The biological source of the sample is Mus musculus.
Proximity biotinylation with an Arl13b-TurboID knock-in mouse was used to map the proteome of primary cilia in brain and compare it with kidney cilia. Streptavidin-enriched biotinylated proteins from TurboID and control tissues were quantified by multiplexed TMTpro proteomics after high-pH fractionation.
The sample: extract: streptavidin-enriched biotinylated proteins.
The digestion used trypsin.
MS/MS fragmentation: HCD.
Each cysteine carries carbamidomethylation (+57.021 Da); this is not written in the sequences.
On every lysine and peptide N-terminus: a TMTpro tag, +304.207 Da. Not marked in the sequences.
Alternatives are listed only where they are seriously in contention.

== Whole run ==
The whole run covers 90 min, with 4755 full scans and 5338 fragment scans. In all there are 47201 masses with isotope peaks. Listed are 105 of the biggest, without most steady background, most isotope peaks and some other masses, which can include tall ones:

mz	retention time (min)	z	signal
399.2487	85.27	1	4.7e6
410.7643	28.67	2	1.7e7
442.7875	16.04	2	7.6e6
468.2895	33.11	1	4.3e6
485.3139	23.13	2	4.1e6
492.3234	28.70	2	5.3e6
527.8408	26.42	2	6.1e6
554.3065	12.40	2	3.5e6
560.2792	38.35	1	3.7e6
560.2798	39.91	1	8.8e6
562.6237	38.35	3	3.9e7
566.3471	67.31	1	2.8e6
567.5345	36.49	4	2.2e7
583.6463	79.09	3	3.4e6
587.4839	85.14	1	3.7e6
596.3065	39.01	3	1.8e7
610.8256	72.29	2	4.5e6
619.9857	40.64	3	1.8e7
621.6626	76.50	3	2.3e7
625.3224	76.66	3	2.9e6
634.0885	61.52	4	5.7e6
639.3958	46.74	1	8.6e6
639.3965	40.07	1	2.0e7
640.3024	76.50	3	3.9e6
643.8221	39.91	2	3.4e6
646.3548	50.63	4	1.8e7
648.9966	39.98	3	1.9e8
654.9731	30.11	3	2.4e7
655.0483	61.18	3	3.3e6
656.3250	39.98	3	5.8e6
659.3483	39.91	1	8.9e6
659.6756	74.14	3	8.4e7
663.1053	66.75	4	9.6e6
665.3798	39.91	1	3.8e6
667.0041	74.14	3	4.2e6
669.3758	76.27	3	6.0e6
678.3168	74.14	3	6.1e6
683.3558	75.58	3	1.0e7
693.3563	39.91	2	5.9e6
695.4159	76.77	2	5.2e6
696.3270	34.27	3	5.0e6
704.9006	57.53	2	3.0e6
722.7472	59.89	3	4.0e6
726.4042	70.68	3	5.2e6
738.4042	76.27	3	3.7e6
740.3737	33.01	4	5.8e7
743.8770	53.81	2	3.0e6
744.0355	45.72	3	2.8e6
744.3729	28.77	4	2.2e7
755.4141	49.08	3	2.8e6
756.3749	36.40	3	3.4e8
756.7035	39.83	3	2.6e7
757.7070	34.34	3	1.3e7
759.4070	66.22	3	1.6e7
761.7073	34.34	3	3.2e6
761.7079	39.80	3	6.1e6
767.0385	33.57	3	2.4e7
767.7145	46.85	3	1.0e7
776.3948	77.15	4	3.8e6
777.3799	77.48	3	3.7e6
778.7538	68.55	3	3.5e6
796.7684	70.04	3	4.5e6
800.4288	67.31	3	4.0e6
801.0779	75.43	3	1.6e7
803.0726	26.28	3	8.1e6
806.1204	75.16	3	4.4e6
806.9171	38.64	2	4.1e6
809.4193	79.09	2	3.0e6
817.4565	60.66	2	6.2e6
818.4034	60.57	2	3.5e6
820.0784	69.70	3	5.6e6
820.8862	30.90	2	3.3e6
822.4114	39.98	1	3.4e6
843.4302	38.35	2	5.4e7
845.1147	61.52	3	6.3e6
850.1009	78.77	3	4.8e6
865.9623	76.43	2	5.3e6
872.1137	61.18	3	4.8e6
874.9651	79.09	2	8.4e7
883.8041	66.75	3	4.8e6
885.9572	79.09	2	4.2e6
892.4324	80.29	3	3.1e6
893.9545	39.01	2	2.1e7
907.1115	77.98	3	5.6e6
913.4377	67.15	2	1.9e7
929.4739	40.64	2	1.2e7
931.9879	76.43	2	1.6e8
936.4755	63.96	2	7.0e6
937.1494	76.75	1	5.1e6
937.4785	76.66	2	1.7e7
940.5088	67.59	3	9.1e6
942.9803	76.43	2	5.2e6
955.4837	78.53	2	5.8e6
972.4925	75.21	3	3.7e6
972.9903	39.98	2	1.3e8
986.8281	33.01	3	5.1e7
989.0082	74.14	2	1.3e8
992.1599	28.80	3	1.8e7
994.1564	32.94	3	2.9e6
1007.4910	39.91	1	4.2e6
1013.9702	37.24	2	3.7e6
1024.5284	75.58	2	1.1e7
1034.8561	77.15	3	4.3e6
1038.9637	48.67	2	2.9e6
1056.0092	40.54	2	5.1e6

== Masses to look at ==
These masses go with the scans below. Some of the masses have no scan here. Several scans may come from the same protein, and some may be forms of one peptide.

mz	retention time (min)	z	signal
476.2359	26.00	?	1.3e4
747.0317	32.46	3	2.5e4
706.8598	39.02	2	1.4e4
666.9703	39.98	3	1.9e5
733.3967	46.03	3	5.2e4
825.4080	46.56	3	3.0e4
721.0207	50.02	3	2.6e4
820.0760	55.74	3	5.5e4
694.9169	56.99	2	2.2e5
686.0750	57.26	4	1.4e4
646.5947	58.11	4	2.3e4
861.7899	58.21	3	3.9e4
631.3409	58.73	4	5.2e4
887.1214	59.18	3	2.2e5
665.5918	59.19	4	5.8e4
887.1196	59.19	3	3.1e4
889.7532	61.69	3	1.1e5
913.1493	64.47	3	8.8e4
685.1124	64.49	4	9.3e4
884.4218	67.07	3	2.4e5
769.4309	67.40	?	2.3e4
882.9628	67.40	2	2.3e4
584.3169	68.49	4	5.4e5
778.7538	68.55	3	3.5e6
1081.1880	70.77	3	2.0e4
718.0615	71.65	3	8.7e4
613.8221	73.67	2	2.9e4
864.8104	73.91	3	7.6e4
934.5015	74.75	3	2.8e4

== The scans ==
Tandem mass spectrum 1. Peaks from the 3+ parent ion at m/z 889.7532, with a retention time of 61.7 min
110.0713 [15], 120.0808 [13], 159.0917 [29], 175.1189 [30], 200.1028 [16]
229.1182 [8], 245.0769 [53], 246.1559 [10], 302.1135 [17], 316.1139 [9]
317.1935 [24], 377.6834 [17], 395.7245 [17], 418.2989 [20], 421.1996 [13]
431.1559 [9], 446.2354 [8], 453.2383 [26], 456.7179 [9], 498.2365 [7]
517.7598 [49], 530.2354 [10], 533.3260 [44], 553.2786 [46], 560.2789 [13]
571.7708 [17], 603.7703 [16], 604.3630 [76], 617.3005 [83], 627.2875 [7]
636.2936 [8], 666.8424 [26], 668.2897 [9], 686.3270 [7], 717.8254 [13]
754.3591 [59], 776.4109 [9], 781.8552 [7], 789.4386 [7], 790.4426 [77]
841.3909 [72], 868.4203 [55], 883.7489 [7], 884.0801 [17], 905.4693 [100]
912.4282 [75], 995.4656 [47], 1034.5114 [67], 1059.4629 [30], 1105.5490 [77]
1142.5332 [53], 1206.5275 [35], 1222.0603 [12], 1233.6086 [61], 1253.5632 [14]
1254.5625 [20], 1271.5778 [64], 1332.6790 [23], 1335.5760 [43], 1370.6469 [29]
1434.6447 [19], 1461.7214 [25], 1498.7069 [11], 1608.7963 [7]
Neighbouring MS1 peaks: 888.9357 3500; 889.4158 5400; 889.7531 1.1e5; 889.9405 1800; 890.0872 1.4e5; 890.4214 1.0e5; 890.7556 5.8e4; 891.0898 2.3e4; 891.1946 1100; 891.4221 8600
Rank 1: LDAWDEAQVEFM(+15.99)ASHGNEAAR, 0.99
Peak identities:
905.4693 b5
617.3005 y6
1105.5490 b7
790.4426 b4
604.3630 b3
912.4282 y9
841.3909 y8
1034.5114 b6
1271.5778 y12-CH4SO
1233.6086 b8
754.3591 y7
868.4203 parent-CH4SO³⁺
245.0769 int(DE)
1142.5332 y11-CH4SO
995.4656 y10-CH4SO
533.3260 b2
1335.5760 y12
1206.5275 y11
1059.4629 y10
175.1189 y1
159.0917 imm(W)
1370.6469 y13-CH4SO
1461.7214 b10
317.1935 y3
1332.6790 b9
418.2989 b1
1434.6447 y13
377.6834 y7²⁺
571.7708 y11-CH4SO²⁺
302.1135 int(WD)
884.0801 parent-NH3³⁺
603.7703 y11²⁺
200.1028 int(AQ)
110.0713 imm(H)
120.0808 imm(F)
717.8254 y13²⁺
560.2789 y5
421.1996 y8²⁺
1498.7069 y14-CH4SO
530.2354 y10²⁺
246.1559 y2
456.7179 y9²⁺
668.2897 y12²⁺
431.1559 int(WDE)
316.1139 int(DEA)
636.2936 y12-CH4SO²⁺
446.2354 y4
229.1182 int(VE)
883.7489 parent-H2O³⁺
781.8552 y14²⁺
1608.7963 b11
498.2365 y10-CH4SO²⁺

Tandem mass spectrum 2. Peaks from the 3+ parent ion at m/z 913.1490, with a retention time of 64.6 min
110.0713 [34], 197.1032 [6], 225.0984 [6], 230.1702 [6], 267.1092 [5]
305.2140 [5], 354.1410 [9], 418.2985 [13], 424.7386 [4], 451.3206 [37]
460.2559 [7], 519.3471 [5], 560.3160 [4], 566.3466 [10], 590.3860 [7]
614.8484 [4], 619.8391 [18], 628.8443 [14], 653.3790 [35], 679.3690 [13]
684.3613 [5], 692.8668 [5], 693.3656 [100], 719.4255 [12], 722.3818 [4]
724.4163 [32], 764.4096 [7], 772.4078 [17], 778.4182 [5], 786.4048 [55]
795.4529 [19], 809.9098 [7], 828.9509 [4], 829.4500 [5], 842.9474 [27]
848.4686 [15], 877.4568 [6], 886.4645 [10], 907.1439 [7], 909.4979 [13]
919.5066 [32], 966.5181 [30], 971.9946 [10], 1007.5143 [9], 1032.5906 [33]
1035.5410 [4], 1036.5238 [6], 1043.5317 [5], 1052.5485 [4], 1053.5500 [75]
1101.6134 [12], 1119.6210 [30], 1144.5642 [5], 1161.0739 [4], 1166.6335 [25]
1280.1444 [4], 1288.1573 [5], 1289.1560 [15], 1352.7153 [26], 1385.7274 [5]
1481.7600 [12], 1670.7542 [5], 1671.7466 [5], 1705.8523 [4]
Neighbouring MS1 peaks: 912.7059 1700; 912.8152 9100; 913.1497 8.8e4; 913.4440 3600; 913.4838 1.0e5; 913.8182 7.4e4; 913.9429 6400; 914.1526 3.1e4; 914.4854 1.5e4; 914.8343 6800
Rank 1: ITAEEAISHEWISGNAASDK, 0.99
Peak identities:
693.3656 b10²⁺
1053.5500 y8
786.4048 b11²⁺
451.3206 y1
653.3790 y3
110.0713 imm(H)
1032.5906 b7
919.5066 b6
724.4163 y4
966.5181 y7
1119.6210 b8
842.9474 b12²⁺
1352.7153 y10
1166.6335 y9
795.4529 y5
619.8391 b9-H2O²⁺
848.4686 b5
628.8443 b9²⁺
909.4979 y6
418.2985 b1
1481.7600 y11
1101.6134 b8-H2O
719.4255 b4
971.9946 b15²⁺
886.4645 b13²⁺
566.3466 y2
354.1410 int(SHE)
1007.5143 b16²⁺
809.9098 y12²⁺
590.3860 b3
907.1439 parent-H2O³⁺
877.4568 b13-H2O²⁺
225.0984 int(SH)
197.1032 int(SH-CO)
1036.5238 y8-NH3
305.2140 cleaved tag
519.3471 b2
267.1092 int(HE)
684.3613 b10-H2O²⁺
1385.7274 b10
1705.8523 y13
1035.5410 y8-H2O

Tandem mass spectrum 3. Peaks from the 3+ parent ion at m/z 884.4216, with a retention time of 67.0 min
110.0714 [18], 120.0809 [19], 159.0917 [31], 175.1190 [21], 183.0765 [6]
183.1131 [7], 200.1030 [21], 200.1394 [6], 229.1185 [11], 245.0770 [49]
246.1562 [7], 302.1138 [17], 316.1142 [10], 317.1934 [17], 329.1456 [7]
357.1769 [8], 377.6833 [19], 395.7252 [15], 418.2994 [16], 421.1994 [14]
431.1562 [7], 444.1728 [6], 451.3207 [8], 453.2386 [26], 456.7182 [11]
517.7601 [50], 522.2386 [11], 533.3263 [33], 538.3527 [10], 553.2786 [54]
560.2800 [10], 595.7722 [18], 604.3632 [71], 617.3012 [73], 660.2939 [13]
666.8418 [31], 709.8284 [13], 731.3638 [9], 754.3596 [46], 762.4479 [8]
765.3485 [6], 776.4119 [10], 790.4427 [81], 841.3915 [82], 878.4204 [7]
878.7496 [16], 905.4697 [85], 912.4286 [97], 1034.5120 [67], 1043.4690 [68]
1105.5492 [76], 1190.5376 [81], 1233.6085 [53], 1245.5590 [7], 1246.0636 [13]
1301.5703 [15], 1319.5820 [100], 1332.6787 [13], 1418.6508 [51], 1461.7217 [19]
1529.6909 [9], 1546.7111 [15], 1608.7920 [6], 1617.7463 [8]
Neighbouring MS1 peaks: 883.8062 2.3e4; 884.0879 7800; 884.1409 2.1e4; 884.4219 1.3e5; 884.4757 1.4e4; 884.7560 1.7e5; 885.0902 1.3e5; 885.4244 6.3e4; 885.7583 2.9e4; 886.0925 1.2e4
Against scan 1, the neutral mass is about 15.99 Da lighter. Shared peaks include that scan's y5, y6, y7, y7²⁺, y8, y8²⁺, y9 and y9²⁺. Moved by the same mass, divided by the ion's charge: scan 1's y10 to 1043.4690, y10²⁺ to 522.2386, y11 to 1190.5376, y11²⁺ to 595.7722, y12 to 1319.5820.
Rank 1: LDAWDEAQVEFMASHGNEAAR, 0.99
Peak identities:
1319.5820 y12
912.4286 y9
905.4697 b5
841.3915 y8
1190.5376 y11
790.4427 b4
1105.5492 b7
617.3012 y6
604.3632 b3
1043.4690 y10
1034.5120 b6
1233.6085 b8
1418.6508 y13
245.0770 int(DE)
754.3596 y7
533.3263 b2
159.0917 imm(W)
200.1030 int(AQ)
175.1190 y1
1461.7217 b10
377.6833 y7²⁺
120.0809 imm(F)
110.0714 imm(H)
595.7722 y11²⁺
317.1934 y3
302.1138 int(WD)
418.2994 b1
878.7496 parent-NH3³⁺
1546.7111 y14
1301.5703 y12-H2O
421.1994 y8²⁺
1332.6787 b9
660.2939 y12²⁺
709.8284 y13²⁺
229.1185 int(VE)
522.2386 y10²⁺
456.7182 y9²⁺
560.2800 y5
316.1142 int(DEA)
1529.6909 y14-NH3
357.1769 int(QVE)
1617.7463 y15
762.4479 a4
878.4204 parent-H2O³⁺
329.1456 int(EAQ)
431.1562 int(WDE)
246.1562 y2
1608.7920 b11
765.3485 y14-NH3²⁺
444.1728 int(DEAQ)

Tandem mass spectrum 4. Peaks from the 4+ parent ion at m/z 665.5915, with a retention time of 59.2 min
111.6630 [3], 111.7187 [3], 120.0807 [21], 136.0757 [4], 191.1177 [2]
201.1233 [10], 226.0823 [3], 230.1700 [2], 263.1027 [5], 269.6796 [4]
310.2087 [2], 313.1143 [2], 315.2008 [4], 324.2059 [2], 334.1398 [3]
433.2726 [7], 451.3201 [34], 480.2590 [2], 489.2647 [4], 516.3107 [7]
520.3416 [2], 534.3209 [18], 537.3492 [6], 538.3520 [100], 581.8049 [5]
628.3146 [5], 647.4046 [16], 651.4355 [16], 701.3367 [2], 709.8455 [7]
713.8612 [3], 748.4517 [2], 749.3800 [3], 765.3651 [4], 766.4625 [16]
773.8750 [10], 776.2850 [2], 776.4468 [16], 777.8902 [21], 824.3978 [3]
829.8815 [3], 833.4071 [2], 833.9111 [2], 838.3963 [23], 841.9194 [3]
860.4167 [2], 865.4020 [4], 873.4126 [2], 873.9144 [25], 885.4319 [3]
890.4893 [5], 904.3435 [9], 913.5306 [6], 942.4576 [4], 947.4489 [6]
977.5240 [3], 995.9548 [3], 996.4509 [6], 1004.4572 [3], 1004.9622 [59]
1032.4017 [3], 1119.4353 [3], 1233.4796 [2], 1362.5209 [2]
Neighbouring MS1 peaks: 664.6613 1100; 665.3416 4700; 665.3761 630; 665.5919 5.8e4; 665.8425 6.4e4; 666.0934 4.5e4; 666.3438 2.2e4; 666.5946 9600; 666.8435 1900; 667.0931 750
Rank 1: QTIENSQGAYQEAFDISK + a sodium ion in place of a proton (+21.982 Da) (site open), 0.90
Peak identities:
538.3520 y2
451.3201 y1
120.0807 imm(F)
777.8902 y11²⁺
534.3209 b2
647.4046 b3
766.4625 y4
651.4355 y3
776.4468 b4
201.1233 int(IS)
516.3107 b2-H2O
433.2726 b1
913.5306 y5
890.4893 b5
263.1027 int(FD)
942.4576 y14²⁺
269.6796 y2²⁺
136.0757 imm(Y)
713.8612 y9²⁺
885.4319 y13²⁺
841.9194 y12²⁺
334.1398 int(AFD)
749.3800 y10²⁺
977.5240 b6
833.9111 y12-NH3²⁺ M+1
520.3416 y2-H2O
833.4071 y12-NH3²⁺
748.4517 y4-H2O

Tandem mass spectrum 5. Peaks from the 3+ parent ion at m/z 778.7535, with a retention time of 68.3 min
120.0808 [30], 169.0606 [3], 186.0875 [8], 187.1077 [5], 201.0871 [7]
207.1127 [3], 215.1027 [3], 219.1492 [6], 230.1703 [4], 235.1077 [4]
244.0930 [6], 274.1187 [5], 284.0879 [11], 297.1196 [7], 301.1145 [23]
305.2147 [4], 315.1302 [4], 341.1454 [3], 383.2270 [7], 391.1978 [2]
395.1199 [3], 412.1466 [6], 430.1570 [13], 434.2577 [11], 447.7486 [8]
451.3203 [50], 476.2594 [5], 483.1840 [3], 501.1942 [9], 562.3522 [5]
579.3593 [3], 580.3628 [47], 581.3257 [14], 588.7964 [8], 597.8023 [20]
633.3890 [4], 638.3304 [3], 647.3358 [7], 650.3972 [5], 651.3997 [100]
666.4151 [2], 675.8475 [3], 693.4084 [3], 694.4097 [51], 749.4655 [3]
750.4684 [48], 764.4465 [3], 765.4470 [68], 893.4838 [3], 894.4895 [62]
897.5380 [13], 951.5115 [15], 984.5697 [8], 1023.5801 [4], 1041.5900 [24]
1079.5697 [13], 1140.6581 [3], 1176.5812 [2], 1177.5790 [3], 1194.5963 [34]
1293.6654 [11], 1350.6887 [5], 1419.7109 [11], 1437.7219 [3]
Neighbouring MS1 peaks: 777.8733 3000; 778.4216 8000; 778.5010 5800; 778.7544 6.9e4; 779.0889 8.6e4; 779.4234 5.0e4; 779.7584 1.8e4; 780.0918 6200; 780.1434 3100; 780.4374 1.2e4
Rank 1: EFLAEGQDVGSFVAEK, 0.99
Peak identities:
651.3997 y3
765.4470 b4
894.4895 b5
694.4097 b3
451.3203 y1
750.4684 y4
580.3628 y2
1194.5963 b8
120.0808 imm(F)
1041.5900 y7
301.1145 int(GQD)
951.5115 b6
581.3257 b2
1079.5697 b7
897.5380 y5
430.1570 int(EGQD)
434.2577 b1
1293.6654 b9
1419.7109 b11-H2O
186.0875 int(GQ)
984.5697 y6
201.0871 int(AE)
297.1196 int(EGQ-H2O)
244.0930 int(QD)
562.3522 y2-H2O
1350.6887 b10
187.1077 int(DV-CO)
633.3890 y3-H2O
235.1077 int(SF)
305.2147 cleaved tag
315.1302 int(EGQ)
1023.5801 y7-H2O
1437.7219 b11
215.1027 int(DV)
1177.5790 b8-NH3
207.1127 int(SF-CO)
1140.6581 y8
666.4151 a3
391.1978 int(VGSF)
1176.5812 b8-H2O

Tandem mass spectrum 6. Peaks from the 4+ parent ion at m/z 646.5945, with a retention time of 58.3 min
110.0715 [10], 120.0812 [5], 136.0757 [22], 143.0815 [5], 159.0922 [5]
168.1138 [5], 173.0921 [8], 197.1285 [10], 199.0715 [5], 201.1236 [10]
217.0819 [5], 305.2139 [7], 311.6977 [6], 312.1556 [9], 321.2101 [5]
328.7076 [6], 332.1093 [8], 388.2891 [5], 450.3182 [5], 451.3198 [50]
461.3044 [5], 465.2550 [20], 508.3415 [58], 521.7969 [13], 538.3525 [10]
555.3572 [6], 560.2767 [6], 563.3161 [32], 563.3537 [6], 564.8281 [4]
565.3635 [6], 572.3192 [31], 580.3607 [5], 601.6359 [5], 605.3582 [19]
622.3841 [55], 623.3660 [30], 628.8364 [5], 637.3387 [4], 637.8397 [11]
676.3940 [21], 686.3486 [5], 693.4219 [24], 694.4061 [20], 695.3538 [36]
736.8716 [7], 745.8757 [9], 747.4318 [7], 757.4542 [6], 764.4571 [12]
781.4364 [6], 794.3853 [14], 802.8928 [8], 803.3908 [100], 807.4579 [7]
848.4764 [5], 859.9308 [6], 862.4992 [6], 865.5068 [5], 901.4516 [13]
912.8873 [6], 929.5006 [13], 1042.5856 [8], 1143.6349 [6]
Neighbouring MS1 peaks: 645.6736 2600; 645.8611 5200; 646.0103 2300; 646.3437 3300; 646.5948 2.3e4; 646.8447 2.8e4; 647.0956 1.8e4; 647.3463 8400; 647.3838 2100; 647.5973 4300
Rank 1: LHTTGDLTMDTDLTAANGK, 0.99
Peak identities:
803.3908 b12²⁺
508.3415 y2
622.3841 y3
451.3198 y1
695.3538 b10²⁺
563.3161 b8-H2O²⁺
572.3192 b8²⁺
693.4219 y4
676.3940 y4-NH3
465.2550 b6²⁺
605.3582 y3-NH3
794.3853 b12-H2O²⁺
521.7969 b7²⁺
901.4516 b14-H2O²⁺
929.5006 b6
764.4571 y5
637.8397 b9²⁺
110.0715 imm(H)
745.8757 b11²⁺
173.0921 int(TA)
1042.5856 b7
332.1093 int(DTD)
736.8716 b11-H2O²⁺
747.4318 y5-NH3
305.2139 cleaved tag
859.9308 b13²⁺
555.3572 b2
311.6977 y3²⁺
328.7076 b3²⁺
1143.6349 b8
757.4542 b4
686.3486 b10-H2O²⁺
848.4764 y6-NH3
217.0819 int(DT)
865.5068 y6
199.0715 int(DT-H2O)
628.8364 b9-H2O²⁺
143.0815 int(AA)

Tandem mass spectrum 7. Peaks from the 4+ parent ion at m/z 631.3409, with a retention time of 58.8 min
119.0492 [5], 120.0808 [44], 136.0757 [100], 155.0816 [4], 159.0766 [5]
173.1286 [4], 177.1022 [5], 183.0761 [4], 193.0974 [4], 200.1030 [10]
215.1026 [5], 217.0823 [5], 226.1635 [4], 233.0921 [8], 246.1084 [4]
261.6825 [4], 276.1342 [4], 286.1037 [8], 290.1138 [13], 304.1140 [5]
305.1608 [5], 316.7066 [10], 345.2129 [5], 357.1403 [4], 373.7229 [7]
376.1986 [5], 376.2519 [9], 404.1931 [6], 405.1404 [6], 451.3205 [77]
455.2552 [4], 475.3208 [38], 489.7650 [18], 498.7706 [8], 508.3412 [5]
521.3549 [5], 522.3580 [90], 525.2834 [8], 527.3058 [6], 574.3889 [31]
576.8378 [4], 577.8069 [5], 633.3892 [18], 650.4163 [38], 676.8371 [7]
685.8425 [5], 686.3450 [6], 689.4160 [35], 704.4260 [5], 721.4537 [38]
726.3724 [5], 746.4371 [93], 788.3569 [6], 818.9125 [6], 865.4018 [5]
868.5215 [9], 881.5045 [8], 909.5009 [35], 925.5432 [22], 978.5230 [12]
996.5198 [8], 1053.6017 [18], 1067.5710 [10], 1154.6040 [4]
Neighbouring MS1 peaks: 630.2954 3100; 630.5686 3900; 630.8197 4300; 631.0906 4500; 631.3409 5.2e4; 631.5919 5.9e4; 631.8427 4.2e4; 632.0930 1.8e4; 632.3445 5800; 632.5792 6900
Rank 1: AVVN(+0.98)GYSASDTVGAGFAQAK, 0.99
Peak identities:
136.0757 imm(Y)
746.4371 b5
522.3580 y2
451.3205 y1
120.0808 imm(F)
650.4163 y3
475.3208 b2
721.4537 y4
689.4160 b4
909.5009 b6
574.3889 b3
925.5432 y6
1053.6017 y8
633.3892 y3-NH3
978.5230 b7-H2O
1067.5710 b8
200.1030 int(AQ)
376.2519 b1
868.5215 y5
881.5045 a6
286.1037 int(SDT-H2O)
527.3058 y8²⁺
404.1931 int(GFAQ)
159.0766 int(SA)
304.1140 int(SDT)
215.1026 int(VN(+0.98))
217.0823 int(DT)
704.4260 y4-NH3
226.1635 y1²⁺
261.6825 y2²⁺
576.8378 y9²⁺
1154.6040 b9
276.1342 int(AGF)
246.1084 int(SAS)

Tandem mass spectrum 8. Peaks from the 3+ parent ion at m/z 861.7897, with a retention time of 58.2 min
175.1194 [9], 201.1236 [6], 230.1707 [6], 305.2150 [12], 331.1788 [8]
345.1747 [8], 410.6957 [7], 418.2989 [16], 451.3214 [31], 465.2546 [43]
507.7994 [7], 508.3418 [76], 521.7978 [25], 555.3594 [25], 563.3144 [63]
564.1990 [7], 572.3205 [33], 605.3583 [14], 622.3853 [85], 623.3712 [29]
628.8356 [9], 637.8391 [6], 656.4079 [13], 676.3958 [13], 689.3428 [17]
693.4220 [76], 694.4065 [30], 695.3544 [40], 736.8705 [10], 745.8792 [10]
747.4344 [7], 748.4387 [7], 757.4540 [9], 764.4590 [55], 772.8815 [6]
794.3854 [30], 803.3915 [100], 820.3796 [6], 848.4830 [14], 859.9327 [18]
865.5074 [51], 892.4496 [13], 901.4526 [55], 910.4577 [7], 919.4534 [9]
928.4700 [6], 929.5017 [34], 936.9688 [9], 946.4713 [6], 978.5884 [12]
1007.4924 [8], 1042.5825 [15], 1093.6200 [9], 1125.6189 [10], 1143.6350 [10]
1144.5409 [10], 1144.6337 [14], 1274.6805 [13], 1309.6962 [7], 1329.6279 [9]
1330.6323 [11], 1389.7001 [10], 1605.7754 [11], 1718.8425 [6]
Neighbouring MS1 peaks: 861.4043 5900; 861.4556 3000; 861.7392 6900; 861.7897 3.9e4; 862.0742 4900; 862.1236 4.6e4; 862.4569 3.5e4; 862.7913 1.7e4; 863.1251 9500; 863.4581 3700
The same neutral mass as scan 6, at another charge and at about the same time. The peaks in common include scan 6's b12²⁺, b13²⁺, y1, y2, y3, y4, y5 and y6.
Rank 1: LHTTGDLTMDTDLTAANGK, 0.99
Peak identities:
803.3915 b12²⁺
622.3853 y3
508.3418 y2
693.4220 y4
563.3144 b8-H2O²⁺
764.4590 y5
901.4526 b14-H2O²⁺
865.5074 y6
465.2546 b6²⁺
695.3544 b10²⁺
929.5017 b6
572.3205 b8²⁺
451.3214 y1
794.3854 b12-H2O²⁺
521.7978 b7²⁺
555.3594 b2
859.9327 b13²⁺
418.2989 b1
1042.5825 b7
848.4830 y6-NH3
605.3583 y3-NH3
1144.6337 b8 M+1
656.4079 b3
676.3958 y4-NH3
1274.6805 b9
305.2150 cleaved tag
978.5884 y7
1605.7754 b12
1143.6350 b8
1389.7001 b10
736.8705 b11-H2O²⁺
745.8792 b11²⁺
1125.6189 b8-H2O
757.4540 b4
628.8356 b9-H2O²⁺
1093.6200 y8
936.9688 b15-H2O²⁺
910.4577 b14²⁺
747.4344 y5-NH3
1309.6962 y10
637.8391 b9²⁺

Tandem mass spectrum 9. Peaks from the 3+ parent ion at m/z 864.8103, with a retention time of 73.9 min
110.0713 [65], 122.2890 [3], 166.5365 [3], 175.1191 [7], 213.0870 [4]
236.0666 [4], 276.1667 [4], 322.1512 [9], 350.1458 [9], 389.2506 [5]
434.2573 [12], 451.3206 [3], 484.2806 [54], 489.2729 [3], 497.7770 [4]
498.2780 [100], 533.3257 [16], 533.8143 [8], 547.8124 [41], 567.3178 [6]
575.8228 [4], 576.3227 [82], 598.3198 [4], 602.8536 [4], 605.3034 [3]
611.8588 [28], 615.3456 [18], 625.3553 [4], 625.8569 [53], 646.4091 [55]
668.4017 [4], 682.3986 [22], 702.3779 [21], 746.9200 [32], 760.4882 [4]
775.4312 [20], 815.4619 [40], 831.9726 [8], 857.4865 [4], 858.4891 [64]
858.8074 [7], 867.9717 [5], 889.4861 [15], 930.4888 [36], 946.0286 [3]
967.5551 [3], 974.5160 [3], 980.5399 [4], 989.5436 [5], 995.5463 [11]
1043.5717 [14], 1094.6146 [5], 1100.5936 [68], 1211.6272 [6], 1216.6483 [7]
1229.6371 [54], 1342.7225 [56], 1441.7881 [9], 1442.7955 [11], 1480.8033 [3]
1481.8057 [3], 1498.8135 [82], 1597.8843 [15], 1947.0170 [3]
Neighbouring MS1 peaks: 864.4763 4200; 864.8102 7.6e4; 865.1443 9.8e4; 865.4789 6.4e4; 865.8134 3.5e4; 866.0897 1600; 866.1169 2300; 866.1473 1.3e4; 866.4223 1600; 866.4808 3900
Rank 1: EVLPDHVGVLEGIDLSPEITR, 0.99
Peak identities:
498.2780 b6²⁺
576.3227 b8²⁺
1498.8135 y14
1100.5936 y10
110.0713 imm(H)
858.4891 b5
1342.7225 y12
646.4091 b3
1229.6371 y11
625.8569 b9²⁺
547.8124 b7²⁺
815.4619 y7
930.4888 y8
746.9200 b11²⁺
682.3986 b10²⁺
702.3779 y6
775.4312 b12²⁺
615.3456 y5
533.3257 b2
1597.8843 y15
889.4861 b14²⁺
1043.5717 y9
434.2573 b1
995.5463 b6
1442.7955 y13 M+1
1441.7881 y13
350.1458 int(PDH)
831.9726 b13²⁺
858.8074 parent-H2O³⁺
175.1191 y1
1211.6272 y11-H2O
567.3178 b8-H2O²⁺
989.5436 b16²⁺
389.2506 y3
1094.6146 b7
867.9717 y16²⁺
598.3198 y5-NH3
213.0870 int(PD)
276.1667 y2
980.5399 b16-H2O²⁺
489.2729 b6-H2O²⁺
946.0286 b15²⁺
1481.8057 y14-H2O M+1
605.3034 int(PDHVGV)
1480.8033 y14-H2O
1947.0170 y18
967.5551 a6

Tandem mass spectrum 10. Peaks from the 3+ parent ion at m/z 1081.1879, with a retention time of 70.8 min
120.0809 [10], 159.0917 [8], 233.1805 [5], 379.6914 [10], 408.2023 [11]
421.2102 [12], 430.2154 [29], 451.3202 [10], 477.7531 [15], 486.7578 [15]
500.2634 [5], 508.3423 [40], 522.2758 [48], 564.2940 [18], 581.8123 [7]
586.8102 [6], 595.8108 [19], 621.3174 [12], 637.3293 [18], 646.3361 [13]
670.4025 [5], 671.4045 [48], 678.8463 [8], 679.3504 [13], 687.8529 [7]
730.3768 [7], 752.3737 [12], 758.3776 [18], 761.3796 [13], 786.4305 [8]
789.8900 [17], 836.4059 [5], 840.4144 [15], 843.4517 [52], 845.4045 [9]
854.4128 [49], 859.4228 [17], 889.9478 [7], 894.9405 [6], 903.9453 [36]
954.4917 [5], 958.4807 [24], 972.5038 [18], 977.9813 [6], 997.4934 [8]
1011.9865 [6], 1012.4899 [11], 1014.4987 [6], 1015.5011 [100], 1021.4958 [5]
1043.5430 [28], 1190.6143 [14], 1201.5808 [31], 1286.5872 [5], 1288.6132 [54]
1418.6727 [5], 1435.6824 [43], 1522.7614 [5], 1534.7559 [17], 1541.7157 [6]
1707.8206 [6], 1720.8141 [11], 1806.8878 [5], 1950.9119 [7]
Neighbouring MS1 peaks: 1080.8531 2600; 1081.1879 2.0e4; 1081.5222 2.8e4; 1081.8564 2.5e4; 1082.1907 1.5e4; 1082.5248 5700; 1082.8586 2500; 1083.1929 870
Rank 1: GSDGHTLAFTTEGEVFSWGDGDYGK, 0.99
Peak identities:
1015.5011 y7
1288.6132 y9
843.4517 y5
854.4128 b14²⁺
522.2758 b8²⁺
671.4045 y3
1435.6824 y10
508.3423 y2
903.9453 b15²⁺
1201.5808 y8
430.2154 b6²⁺
1043.5430 b8
958.4807 y6
595.8108 b9²⁺
564.2940 b3
758.3776 b5
972.5038 b7
637.3293 b10-H2O²⁺
859.4228 b6
1534.7559 y11
789.8900 b13²⁺
477.7531 b7-H2O²⁺
486.7578 b7²⁺
1190.6143 b9
761.3796 b12²⁺
646.3361 b10²⁺
752.3737 b12-H2O²⁺
621.3174 b4
421.2102 b6-H2O²⁺
1012.4899 b17-H2O²⁺ M+1
1720.8141 y13
451.3202 y1
120.0809 imm(F)
379.6914 b5²⁺
845.4045 b14-H2O²⁺
786.4305 y4
997.4934 y7-H2O
159.0917 imm(W)
1950.9119 y15
687.8529 b11-H2O²⁺
730.3768 a5
894.9405 b15-H2O²⁺
1011.9865 b17-H2O²⁺
1707.8206 b14
586.8102 b9-H2O²⁺
954.4917 b7-H2O
1806.8878 b15

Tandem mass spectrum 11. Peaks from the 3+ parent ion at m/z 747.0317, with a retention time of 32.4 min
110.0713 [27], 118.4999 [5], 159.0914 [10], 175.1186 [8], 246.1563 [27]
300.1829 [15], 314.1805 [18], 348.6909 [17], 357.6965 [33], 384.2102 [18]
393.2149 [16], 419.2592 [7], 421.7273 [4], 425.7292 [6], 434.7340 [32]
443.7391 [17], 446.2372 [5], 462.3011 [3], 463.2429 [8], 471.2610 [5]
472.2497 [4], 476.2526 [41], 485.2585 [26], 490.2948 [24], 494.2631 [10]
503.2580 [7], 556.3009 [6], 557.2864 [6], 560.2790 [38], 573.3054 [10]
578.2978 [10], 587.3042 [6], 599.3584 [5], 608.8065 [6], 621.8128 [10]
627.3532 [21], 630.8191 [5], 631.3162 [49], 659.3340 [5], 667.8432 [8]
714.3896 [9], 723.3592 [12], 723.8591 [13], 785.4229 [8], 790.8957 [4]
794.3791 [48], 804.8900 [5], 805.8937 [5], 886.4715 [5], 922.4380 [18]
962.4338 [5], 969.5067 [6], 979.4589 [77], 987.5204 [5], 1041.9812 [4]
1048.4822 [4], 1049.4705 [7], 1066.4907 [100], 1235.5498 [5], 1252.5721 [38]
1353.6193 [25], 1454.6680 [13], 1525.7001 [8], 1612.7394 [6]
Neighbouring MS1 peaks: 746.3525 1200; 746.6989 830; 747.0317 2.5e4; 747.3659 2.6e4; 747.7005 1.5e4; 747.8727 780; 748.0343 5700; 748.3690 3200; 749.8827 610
Rank 1: NAHSATTWSGQYAGGAEAR, 0.75
Peak identities:
1066.4907 y11
979.4589 y10
631.3162 y7
794.3791 y8
560.2790 y6
1252.5721 y12
357.6965 b4²⁺
434.7340 b6-H2O²⁺
110.0713 imm(H)
246.1563 y2
485.2585 b7-H2O²⁺
1353.6193 y13
490.2948 b2
627.3532 b3
384.2102 b5-H2O²⁺
314.1805 b3²⁺
922.4380 y9
443.7391 b6²⁺
348.6909 b4-H2O²⁺
393.2149 b5²⁺
723.8591 b11²⁺ M+1
1454.6680 y14
723.3592 b11²⁺
621.8128 b9-H2O²⁺
159.0914 imm(W)
578.2978 b8-H2O²⁺
494.2631 b7²⁺
714.3896 b4
1525.7001 y15
175.1186 y1
785.4229 b5
419.2592 b1
503.2580 y5
1049.4705 y11-NH3
969.5067 b7-H2O
587.3042 b8²⁺
1612.7394 y16
630.8191 b9²⁺
987.5204 b7
599.3584 a3
446.2372 y4
659.3340 b10²⁺
962.4338 y10-NH3
886.4715 b6
1235.5498 y12-NH3
804.8900 b12²⁺
1048.4822 y11-H2O
462.3011 a2

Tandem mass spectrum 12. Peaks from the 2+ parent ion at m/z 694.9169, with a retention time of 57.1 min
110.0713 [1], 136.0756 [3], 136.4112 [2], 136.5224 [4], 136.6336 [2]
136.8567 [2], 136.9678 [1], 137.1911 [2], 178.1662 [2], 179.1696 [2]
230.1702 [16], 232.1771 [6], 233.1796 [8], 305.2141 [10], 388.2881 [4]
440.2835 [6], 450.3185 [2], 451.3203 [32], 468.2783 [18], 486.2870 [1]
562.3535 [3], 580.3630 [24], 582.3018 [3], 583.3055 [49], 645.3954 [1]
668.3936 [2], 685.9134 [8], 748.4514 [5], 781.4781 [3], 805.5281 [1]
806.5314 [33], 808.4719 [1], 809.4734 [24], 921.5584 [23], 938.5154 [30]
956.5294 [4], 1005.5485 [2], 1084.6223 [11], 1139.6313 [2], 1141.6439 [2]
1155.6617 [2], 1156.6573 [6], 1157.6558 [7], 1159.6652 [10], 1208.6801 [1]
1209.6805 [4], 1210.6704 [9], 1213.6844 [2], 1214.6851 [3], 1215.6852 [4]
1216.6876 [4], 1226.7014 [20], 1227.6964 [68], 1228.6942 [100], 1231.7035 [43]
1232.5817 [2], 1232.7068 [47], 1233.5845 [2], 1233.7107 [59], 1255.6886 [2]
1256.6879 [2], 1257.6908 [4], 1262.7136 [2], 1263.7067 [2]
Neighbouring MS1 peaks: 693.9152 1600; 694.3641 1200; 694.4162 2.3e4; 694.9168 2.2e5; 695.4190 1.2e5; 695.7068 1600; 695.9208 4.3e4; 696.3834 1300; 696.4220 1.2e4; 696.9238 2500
Rank 1: not identified

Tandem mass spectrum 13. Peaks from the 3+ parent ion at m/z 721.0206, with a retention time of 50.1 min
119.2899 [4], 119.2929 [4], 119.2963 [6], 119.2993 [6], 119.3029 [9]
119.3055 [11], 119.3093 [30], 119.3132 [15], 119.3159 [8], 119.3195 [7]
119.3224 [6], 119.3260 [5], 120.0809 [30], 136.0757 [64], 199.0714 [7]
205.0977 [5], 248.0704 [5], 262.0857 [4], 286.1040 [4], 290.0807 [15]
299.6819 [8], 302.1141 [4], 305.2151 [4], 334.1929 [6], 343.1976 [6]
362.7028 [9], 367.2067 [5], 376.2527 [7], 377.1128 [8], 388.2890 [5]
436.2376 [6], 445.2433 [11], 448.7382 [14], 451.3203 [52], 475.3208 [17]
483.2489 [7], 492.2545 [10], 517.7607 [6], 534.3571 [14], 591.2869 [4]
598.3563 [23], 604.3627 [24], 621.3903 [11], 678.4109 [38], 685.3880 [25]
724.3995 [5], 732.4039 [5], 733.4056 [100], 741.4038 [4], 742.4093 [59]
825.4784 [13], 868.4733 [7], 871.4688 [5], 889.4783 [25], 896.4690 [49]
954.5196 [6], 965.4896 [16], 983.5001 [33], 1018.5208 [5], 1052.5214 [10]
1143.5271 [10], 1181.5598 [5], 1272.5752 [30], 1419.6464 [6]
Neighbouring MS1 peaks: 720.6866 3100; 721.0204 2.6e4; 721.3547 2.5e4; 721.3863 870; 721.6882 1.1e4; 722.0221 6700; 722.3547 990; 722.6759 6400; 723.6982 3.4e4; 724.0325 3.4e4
Rank 1: AVEEYSCEFGSM(+15.99)K, 0.99
Peak identities:
733.4056 b4
136.0757 imm(Y)
742.4093 y4
451.3203 y1
896.4690 b5
678.4109 y4-CH4SO
983.5001 b6
120.0809 imm(F)
1272.5752 b8
889.4783 y5
685.3880 y3
604.3627 b3
598.3563 y2
475.3208 b2
965.4896 b6-H2O
290.0807 int(CE)
534.3571 y2-CH4SO
825.4784 y5-CH4SO
445.2433 y5²⁺
621.3903 y3-CH4SO
1143.5271 b7
362.7028 y4-H2O²⁺
299.6819 y2²⁺
377.1128 int(SCE)
376.2527 b1
868.4733 a5
954.5196 y6-CH4SO
343.1976 y3²⁺
436.2376 y5-H2O²⁺
334.1929 y3-H2O²⁺
1419.6464 b9
724.3995 y4-H2O
248.0704 int(SC)
1018.5208 y6
205.0977 int(FG)
871.4688 y5-H2O
262.0857 int(CE-CO)
305.2151 cleaved tag

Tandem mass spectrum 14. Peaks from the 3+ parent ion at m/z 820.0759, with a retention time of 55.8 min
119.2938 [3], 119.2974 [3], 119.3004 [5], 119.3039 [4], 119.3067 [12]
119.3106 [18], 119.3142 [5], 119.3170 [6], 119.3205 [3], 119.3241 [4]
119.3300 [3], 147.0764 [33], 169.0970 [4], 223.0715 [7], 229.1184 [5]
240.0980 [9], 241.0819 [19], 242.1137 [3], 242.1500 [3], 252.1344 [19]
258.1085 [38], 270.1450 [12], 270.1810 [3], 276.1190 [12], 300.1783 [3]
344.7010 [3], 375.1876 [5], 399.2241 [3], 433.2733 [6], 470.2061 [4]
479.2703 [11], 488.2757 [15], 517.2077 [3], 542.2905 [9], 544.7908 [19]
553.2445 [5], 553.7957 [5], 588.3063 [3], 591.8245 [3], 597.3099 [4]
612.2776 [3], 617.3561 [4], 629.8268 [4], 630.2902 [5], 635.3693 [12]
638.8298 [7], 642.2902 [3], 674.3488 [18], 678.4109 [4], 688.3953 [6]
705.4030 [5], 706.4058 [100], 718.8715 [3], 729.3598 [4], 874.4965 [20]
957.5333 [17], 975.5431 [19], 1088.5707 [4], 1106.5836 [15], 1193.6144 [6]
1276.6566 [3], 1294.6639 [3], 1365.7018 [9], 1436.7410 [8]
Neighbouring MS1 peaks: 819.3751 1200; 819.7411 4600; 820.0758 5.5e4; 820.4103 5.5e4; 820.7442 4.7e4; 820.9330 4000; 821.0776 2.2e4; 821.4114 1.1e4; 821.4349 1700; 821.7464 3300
Rank 1: QTTAPATMSTAASGTTMGLVEQ, 0.99
Peak identities:
706.4058 b4
258.1085 y2-H2O
147.0764 y1
874.4965 b6
252.1344 int(TAP-H2O)
975.5431 b7
957.5333 b7-H2O
1106.5836 b8
488.2757 y4
276.1190 y2
635.3693 b3
270.1450 int(TAP)
1365.7018 b11
1436.7410 b12
688.3953 b4-H2O
1193.6144 b9
433.2733 b1
229.1184 int(VE)
375.1876 y3
617.3561 b3-H2O
169.0970 int(AP)
678.4109 a4
1088.5707 b8-H2O
1294.6639 b10
1276.6566 b10-H2O
399.2241 int(GLVE)
270.1810 int(GLV)

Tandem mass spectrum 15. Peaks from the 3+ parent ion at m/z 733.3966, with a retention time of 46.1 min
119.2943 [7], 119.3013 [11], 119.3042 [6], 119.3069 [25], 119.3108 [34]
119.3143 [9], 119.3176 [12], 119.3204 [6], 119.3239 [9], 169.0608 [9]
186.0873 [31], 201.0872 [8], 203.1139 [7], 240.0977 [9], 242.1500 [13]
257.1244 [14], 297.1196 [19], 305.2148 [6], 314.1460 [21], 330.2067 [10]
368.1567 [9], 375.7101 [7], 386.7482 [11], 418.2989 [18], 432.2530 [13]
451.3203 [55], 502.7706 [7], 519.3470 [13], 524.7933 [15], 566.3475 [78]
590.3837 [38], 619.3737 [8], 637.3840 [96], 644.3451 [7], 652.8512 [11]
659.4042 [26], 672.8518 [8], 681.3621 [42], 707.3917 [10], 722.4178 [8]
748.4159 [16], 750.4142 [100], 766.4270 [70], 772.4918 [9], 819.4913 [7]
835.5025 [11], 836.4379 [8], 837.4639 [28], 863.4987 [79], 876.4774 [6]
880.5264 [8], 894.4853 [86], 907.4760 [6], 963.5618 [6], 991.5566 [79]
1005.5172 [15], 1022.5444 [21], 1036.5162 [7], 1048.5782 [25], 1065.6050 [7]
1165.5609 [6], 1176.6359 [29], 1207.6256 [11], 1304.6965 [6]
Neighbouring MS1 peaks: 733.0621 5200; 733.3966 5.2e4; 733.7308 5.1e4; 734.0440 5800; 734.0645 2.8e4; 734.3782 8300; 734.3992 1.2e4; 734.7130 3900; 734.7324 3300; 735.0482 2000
Rank 1: LTACLQGQQGAEADK, 0.99
Peak identities:
750.4142 b4
637.3840 y3
894.4853 y6
863.4987 b5
991.5566 b6
566.3475 y2
766.4270 y4
451.3203 y1
590.3837 b3
186.0873 int(QG)
1176.6359 b8
837.4639 y5
1048.5782 b7
314.1460 int(QGQ)
1022.5444 y7
418.2989 b1
748.4159 y4-H2O
1005.5172 y7-NH3
257.1244 int(QQ)
242.1500 int(LQ)
519.3470 b2
1207.6256 y9
835.5025 a5
201.0872 int(AE)
619.3737 y3-H2O
722.4178 a4
502.7706 y7-H2O²⁺
963.5618 a6
1304.6965 b9
876.4774 y6-H2O
305.2148 cleaved tag

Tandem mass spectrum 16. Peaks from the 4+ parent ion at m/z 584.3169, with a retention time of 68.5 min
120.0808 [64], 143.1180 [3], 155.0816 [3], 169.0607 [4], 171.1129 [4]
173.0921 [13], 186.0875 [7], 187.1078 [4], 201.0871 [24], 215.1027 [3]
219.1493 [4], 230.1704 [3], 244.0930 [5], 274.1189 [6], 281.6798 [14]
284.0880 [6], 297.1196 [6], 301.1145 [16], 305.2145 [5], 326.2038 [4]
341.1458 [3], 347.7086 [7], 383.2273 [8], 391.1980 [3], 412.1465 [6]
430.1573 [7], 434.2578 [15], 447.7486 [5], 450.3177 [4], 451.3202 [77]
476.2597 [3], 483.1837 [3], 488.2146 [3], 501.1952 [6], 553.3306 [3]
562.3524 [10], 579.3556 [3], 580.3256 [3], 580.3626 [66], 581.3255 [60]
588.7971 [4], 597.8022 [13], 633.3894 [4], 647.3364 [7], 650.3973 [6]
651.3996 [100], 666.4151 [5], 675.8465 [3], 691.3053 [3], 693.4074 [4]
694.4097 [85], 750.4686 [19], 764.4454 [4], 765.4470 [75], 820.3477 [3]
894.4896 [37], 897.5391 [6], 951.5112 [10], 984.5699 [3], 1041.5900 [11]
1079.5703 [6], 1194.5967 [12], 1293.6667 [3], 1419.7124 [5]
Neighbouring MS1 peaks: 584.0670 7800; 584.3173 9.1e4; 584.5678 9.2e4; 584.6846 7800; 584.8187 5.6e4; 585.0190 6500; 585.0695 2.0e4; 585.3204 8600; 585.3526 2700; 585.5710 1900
The same neutral mass as scan 5, at another charge and at about the same time. The peaks in common include scan 5's b9, y1, y2, y3, y4, y5, y6 and y7.
Rank 1: EFLAEGQDVGSFVAEK, 0.99
Peak identities:
651.3996 y3
694.4097 b3
451.3202 y1
765.4470 b4
580.3626 y2
120.0808 imm(F)
581.3255 b2
894.4896 b5
201.0871 int(AE)
750.4686 y4
301.1145 int(GQD)
434.2578 b1
281.6798 y2-H2O²⁺
173.0921 int(AE-CO)
1194.5967 b8
1041.5900 y7
951.5112 b6
562.3524 y2-H2O
430.1573 int(EGQD)
186.0875 int(GQ)
1079.5703 b7
897.5391 y5
1419.7124 b11-H2O
244.0930 int(QD)
666.4151 a3
305.2145 cleaved tag
633.3894 y3-H2O
187.1078 int(DV-CO)
171.1129 int(VA)
326.2038 y3²⁺
391.1980 int(VGSF)
215.1027 int(DV)
553.3306 a2
1293.6667 b9
984.5699 y6
143.1180 int(VA-CO)

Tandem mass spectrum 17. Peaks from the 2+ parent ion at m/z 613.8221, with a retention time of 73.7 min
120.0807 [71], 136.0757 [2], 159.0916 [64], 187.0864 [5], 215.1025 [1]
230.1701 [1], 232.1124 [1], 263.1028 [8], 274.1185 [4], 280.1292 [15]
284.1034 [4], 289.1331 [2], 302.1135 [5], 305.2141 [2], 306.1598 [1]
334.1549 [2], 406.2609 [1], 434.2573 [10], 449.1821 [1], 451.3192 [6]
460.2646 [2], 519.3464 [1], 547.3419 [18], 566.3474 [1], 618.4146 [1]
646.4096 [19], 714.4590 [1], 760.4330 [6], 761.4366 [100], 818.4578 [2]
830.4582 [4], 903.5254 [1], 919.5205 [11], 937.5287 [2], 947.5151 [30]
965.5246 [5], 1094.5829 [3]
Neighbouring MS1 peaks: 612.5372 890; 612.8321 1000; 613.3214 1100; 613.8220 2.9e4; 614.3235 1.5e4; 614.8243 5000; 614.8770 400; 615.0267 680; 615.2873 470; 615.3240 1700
Rank 1: EIVDWFN, 0.98
Peak identities:
761.4366 b4
120.0807 imm(F)
159.0916 imm(W)
947.5151 b5
646.4096 b3
547.3419 b2
280.1292 y2
919.5205 a5
434.2573 b1
263.1028 y2-NH3
302.1135 int(DW)
274.1185 int(DW-CO)
1094.5829 b6
305.2141 cleaved tag
334.1549 int(WF)
519.3464 a2
215.1025 int(VD)
449.1821 y3-NH3
406.2609 a1
618.4146 a3
306.1598 int(WF-CO)

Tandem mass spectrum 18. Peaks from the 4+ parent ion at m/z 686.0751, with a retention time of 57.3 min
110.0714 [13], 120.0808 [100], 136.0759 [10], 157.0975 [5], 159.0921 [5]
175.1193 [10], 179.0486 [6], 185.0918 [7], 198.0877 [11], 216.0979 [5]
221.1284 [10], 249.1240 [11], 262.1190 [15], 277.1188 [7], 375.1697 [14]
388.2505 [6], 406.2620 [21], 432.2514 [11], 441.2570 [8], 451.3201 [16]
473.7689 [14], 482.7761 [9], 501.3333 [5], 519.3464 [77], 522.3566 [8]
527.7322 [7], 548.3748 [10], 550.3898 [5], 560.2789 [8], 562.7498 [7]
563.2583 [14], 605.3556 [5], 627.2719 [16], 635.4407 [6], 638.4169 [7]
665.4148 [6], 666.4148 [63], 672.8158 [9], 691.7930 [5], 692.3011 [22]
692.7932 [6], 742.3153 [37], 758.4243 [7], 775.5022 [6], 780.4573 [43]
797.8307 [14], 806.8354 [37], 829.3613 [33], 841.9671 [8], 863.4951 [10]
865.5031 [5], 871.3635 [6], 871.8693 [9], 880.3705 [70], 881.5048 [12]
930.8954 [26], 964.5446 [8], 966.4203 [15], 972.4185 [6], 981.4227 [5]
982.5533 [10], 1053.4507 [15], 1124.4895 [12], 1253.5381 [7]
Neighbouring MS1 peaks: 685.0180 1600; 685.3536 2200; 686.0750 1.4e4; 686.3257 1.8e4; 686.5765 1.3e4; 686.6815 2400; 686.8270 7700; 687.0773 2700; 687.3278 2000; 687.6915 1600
Rank 1: TLFNTTFETEEASHHEECVR, 0.99
Peak identities:
120.0808 imm(F)
519.3464 b2
880.3705 y14²⁺
666.4148 b3
780.4573 b4
742.3153 y12²⁺
806.8354 y13²⁺
829.3613 y6
930.8954 y15²⁺
692.3011 y5
406.2620 b1
627.2719 y10²⁺
1053.4507 y8
262.1190 int(FN)
966.4203 y7
563.2583 y4
797.8307 y13-H2O²⁺
110.0714 imm(H)
1124.4895 y9
881.5048 b5
198.0877 int(NT-H2O)
249.1240 int(TF)
175.1193 y1
863.4951 b5-H2O
221.1284 int(TF-CO)
982.5533 b6
871.8693 y14-H2O²⁺ M+1
964.5446 b6-H2O
562.7498 y9²⁺
638.4169 a3
277.1188 int(FE)
1253.5381 y10
871.3635 y14-H2O²⁺
972.4185 y16-H2O²⁺
691.7930 y11²⁺
501.3333 b2-H2O
981.4227 y16²⁺
216.0979 int(NT)

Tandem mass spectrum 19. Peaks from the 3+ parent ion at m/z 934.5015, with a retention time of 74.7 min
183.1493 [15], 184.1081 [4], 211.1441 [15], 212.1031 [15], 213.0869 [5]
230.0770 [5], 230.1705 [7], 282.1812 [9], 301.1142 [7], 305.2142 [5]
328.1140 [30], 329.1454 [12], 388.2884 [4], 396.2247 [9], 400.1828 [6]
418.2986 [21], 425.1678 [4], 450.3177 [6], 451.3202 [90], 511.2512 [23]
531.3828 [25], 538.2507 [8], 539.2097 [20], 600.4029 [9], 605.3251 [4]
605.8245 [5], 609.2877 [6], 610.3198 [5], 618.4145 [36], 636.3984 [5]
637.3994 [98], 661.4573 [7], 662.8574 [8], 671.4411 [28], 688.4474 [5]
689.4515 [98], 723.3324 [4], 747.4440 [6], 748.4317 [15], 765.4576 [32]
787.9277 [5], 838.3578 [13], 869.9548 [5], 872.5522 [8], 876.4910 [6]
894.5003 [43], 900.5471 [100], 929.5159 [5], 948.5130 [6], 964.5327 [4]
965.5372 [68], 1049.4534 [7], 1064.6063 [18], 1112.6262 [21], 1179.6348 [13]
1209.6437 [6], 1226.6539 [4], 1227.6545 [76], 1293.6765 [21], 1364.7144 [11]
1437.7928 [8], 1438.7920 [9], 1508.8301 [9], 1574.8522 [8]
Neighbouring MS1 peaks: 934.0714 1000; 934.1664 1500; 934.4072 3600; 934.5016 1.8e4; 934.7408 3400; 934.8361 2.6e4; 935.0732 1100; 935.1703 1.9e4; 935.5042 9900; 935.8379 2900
Rank 1: LLSAPNPDDPLANDVAEQWK, 0.99
Peak identities:
900.5471 b6
689.4515 b4
637.3994 y2
451.3202 y1
1227.6545 b9
965.5372 y5
894.5003 y4
618.4145 b3
765.4576 y3
328.1140 int(PDD)
671.4411 b4-H2O
531.3828 b2
511.2512 int(PLAND)
1112.6262 b8
418.2986 b1
1293.6765 y8
539.2097 int(PNPDD)
1064.6063 y6
211.1441 int(PL)
183.1493 int(PL-CO)
748.4317 y3-NH3
212.1031 int(PN)
1179.6348 y7
329.1454 int(NDV)
1364.7144 y9
282.1812 int(PLA)
1508.8301 b12
396.2247 int(PLAN)
600.4029 b3-H2O
1438.7920 b11 M+1
1574.8522 y11
872.5522 a6
538.2507 int(PDDPL)
1437.7928 b11
661.4573 a4
301.1142 int(AND)
400.1828 int(ANDV)
609.2877 int(PDDPLA)
876.4910 y4-H2O
747.4440 y3-H2O
948.5130 y5-NH3
1209.6437 b9-H2O
787.9277 y11²⁺
213.0869 int(PD)
230.0770 int(ND)
305.2142 cleaved tag
610.3198 int(PLANDV)
425.1678 int(PDDP)
184.1081 int(PN-CO)

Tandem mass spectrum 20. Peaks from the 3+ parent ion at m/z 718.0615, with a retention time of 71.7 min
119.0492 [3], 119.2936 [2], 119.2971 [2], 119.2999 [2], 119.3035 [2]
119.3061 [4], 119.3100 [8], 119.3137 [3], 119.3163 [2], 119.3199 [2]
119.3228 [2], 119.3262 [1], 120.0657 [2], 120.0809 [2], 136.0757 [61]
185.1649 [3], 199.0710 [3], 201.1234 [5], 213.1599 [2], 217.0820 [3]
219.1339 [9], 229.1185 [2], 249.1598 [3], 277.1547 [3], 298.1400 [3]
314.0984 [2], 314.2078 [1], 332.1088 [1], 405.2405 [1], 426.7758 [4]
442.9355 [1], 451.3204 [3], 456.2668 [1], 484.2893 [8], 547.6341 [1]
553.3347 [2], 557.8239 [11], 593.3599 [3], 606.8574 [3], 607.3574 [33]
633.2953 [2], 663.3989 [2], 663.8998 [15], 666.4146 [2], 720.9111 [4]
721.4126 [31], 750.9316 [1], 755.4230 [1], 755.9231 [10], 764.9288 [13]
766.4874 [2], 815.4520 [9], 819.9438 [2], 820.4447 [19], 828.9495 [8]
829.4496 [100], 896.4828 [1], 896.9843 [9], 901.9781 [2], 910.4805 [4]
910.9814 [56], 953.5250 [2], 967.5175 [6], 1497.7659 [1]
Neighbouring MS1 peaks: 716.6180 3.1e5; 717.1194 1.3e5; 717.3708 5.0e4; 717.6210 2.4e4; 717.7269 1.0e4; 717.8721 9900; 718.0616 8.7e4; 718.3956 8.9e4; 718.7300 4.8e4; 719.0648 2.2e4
Rank 1: KDDFVLDSEYLVT, 0.99
Peak identities:
829.4496 b9²⁺
136.0757 imm(Y)
910.9814 b10²⁺
607.3574 b5²⁺
721.4126 b7²⁺
820.4447 b9-H2O²⁺
663.8998 b6²⁺
764.9288 b8²⁺
557.8239 b4²⁺
755.9231 b8-H2O²⁺
219.1339 y2
484.2893 b3²⁺
967.5175 b11²⁺
201.1234 y2-H2O
426.7758 b2²⁺
185.1649 int(VL-CO)
199.0710 int(SE-H2O)
217.0820 int(SE)
249.1598 int(YL-CO)
277.1547 int(YL)
213.1599 int(VL)
901.9781 b10-H2O²⁺
120.0657 y1
229.1185 int(LD)
314.0984 int(DSE-H2O)
120.0809 imm(F)
314.2078 y3-H2O
332.1088 int(DSE)

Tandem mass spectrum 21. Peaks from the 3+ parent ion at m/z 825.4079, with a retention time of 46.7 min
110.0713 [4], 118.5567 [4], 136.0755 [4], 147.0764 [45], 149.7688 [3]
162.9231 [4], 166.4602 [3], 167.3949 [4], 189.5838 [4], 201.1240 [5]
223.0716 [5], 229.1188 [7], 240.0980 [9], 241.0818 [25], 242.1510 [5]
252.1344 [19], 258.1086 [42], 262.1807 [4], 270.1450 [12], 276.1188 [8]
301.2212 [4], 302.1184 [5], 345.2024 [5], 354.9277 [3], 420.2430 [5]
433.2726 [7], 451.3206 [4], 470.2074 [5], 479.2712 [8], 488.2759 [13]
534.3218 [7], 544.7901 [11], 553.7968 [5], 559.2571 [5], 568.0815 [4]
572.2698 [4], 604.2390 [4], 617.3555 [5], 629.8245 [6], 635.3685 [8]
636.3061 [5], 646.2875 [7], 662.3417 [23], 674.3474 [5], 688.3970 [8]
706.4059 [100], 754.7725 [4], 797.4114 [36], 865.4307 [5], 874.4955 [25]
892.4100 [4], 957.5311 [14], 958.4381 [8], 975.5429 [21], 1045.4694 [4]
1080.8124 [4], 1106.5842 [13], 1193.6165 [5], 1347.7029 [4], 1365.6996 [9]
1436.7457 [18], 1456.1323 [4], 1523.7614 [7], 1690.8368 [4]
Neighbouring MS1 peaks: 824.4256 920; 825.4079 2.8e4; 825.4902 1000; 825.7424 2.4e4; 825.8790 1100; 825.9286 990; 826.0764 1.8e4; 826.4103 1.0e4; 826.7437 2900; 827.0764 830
Relative to scan 14, the neutral mass is about 16.00 Da heavier. Recurring here: scan 14's b7, b8, b9, b11, b12, y1, y2 and y4.
Rank 1: QTTAPATMSTAASGTTM(+15.99)GLVEQ, 0.99
Peak identities:
706.4059 b4
147.0764 y1
258.1086 y2-H2O
874.4955 b6
975.5429 b7
252.1344 int(TAP-H2O)
1436.7457 b12
957.5311 b7-H2O
488.2759 y4
1106.5842 b8
270.1450 int(TAP)
1365.6996 b11
688.3970 b4-H2O
276.1188 y2
635.3685 b3
1523.7614 b13
433.2726 b1
229.1188 int(VE)
534.3218 b2
617.3555 b3-H2O
201.1240 int(VE-CO)
1193.6165 b9

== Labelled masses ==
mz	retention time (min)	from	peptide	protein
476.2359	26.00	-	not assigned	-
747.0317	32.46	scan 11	NAHSATTWSGQYAGGAEAR (uncertain)	-
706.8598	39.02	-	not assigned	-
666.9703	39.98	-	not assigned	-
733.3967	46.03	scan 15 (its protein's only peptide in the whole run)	LTACLQGQQGAEADK	Arhgap44 (rests on one peptide)
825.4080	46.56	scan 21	QTTAPATMSTAASGTTM(+15.99)GLVEQ	Camk2b
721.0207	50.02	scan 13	AVEEYSCEFGSM(+15.99)K	Slc25a3
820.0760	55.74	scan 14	QTTAPATMSTAASGTTMGLVEQ	Camk2b
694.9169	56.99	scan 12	not assigned	-
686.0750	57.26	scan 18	TLFNTTFETEEASHHEECVR	Septin8
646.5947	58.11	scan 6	LHTTGDLTMDTDLTAANGK	Hspa12a
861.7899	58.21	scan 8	LHTTGDLTMDTDLTAANGK	Hspa12a
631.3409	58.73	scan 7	AVVN(+0.98)GYSASDTVGAGFAQAK	Hspa12a
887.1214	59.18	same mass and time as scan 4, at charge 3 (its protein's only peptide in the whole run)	QTIENSQGAYQEAFDISK + a sodium ion in place of a proton (+21.982 Da) (site open)	Ywhaq (rests on one peptide)
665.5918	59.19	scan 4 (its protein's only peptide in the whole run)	QTIENSQGAYQEAFDISK with a sodium ion in place of a proton (+21.982 Da); the site is not settled	Ywhaq (rests on one peptide)
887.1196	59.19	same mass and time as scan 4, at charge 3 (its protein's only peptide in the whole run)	QTIENSQGAYQEAFDISK, carrying a sodium ion in place of a proton (+21.982 Da) at an undetermined site	Ywhaq (rests on one peptide)
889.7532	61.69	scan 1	LDAWDEAQVEFM(+15.99)ASHGNEAAR	Adap1
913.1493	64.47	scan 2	ITAEEAISHEWISGNAASDK	Camkv
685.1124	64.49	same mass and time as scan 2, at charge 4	ITAEEAISHEWISGNAASDK	Camkv
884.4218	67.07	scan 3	LDAWDEAQVEFMASHGNEAAR	Adap1
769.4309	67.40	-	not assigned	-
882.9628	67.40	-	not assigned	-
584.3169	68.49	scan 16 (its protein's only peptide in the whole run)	EFLAEGQDVGSFVAEK	Eif4g1 (rests on one peptide)
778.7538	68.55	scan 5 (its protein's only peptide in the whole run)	EFLAEGQDVGSFVAEK	Eif4g1 (rests on one peptide)
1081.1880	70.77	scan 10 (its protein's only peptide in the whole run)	GSDGHTLAFTTEGEVFSWGDGDYGK	Herc1 (rests on one peptide)
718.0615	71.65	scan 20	KDDFVLDSEYLVT	Atp6v1c1
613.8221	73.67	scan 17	EIVDWFN	Adap1
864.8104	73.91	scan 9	EVLPDHVGVLEGIDLSPEITR	Epm2aip1
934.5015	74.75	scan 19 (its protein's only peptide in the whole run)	LLSAPNPDDPLANDVAEQWK	Ube2n (rests on one peptide)

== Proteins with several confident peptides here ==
- Scans 1, 3 and 17: 2 peptides of ArfGAP with dual PH domains 1 (Adap1, E9PY16). These scans cover residues 62-82 and 217-223 of its 374 residues.
- Scans 6, 7 and 8: 2 peptides of Heat shock 70 kDa protein 12A (Hspa12a, Q8K0U4). These scans cover residues 143-161 and 261-280 of its 675 residues.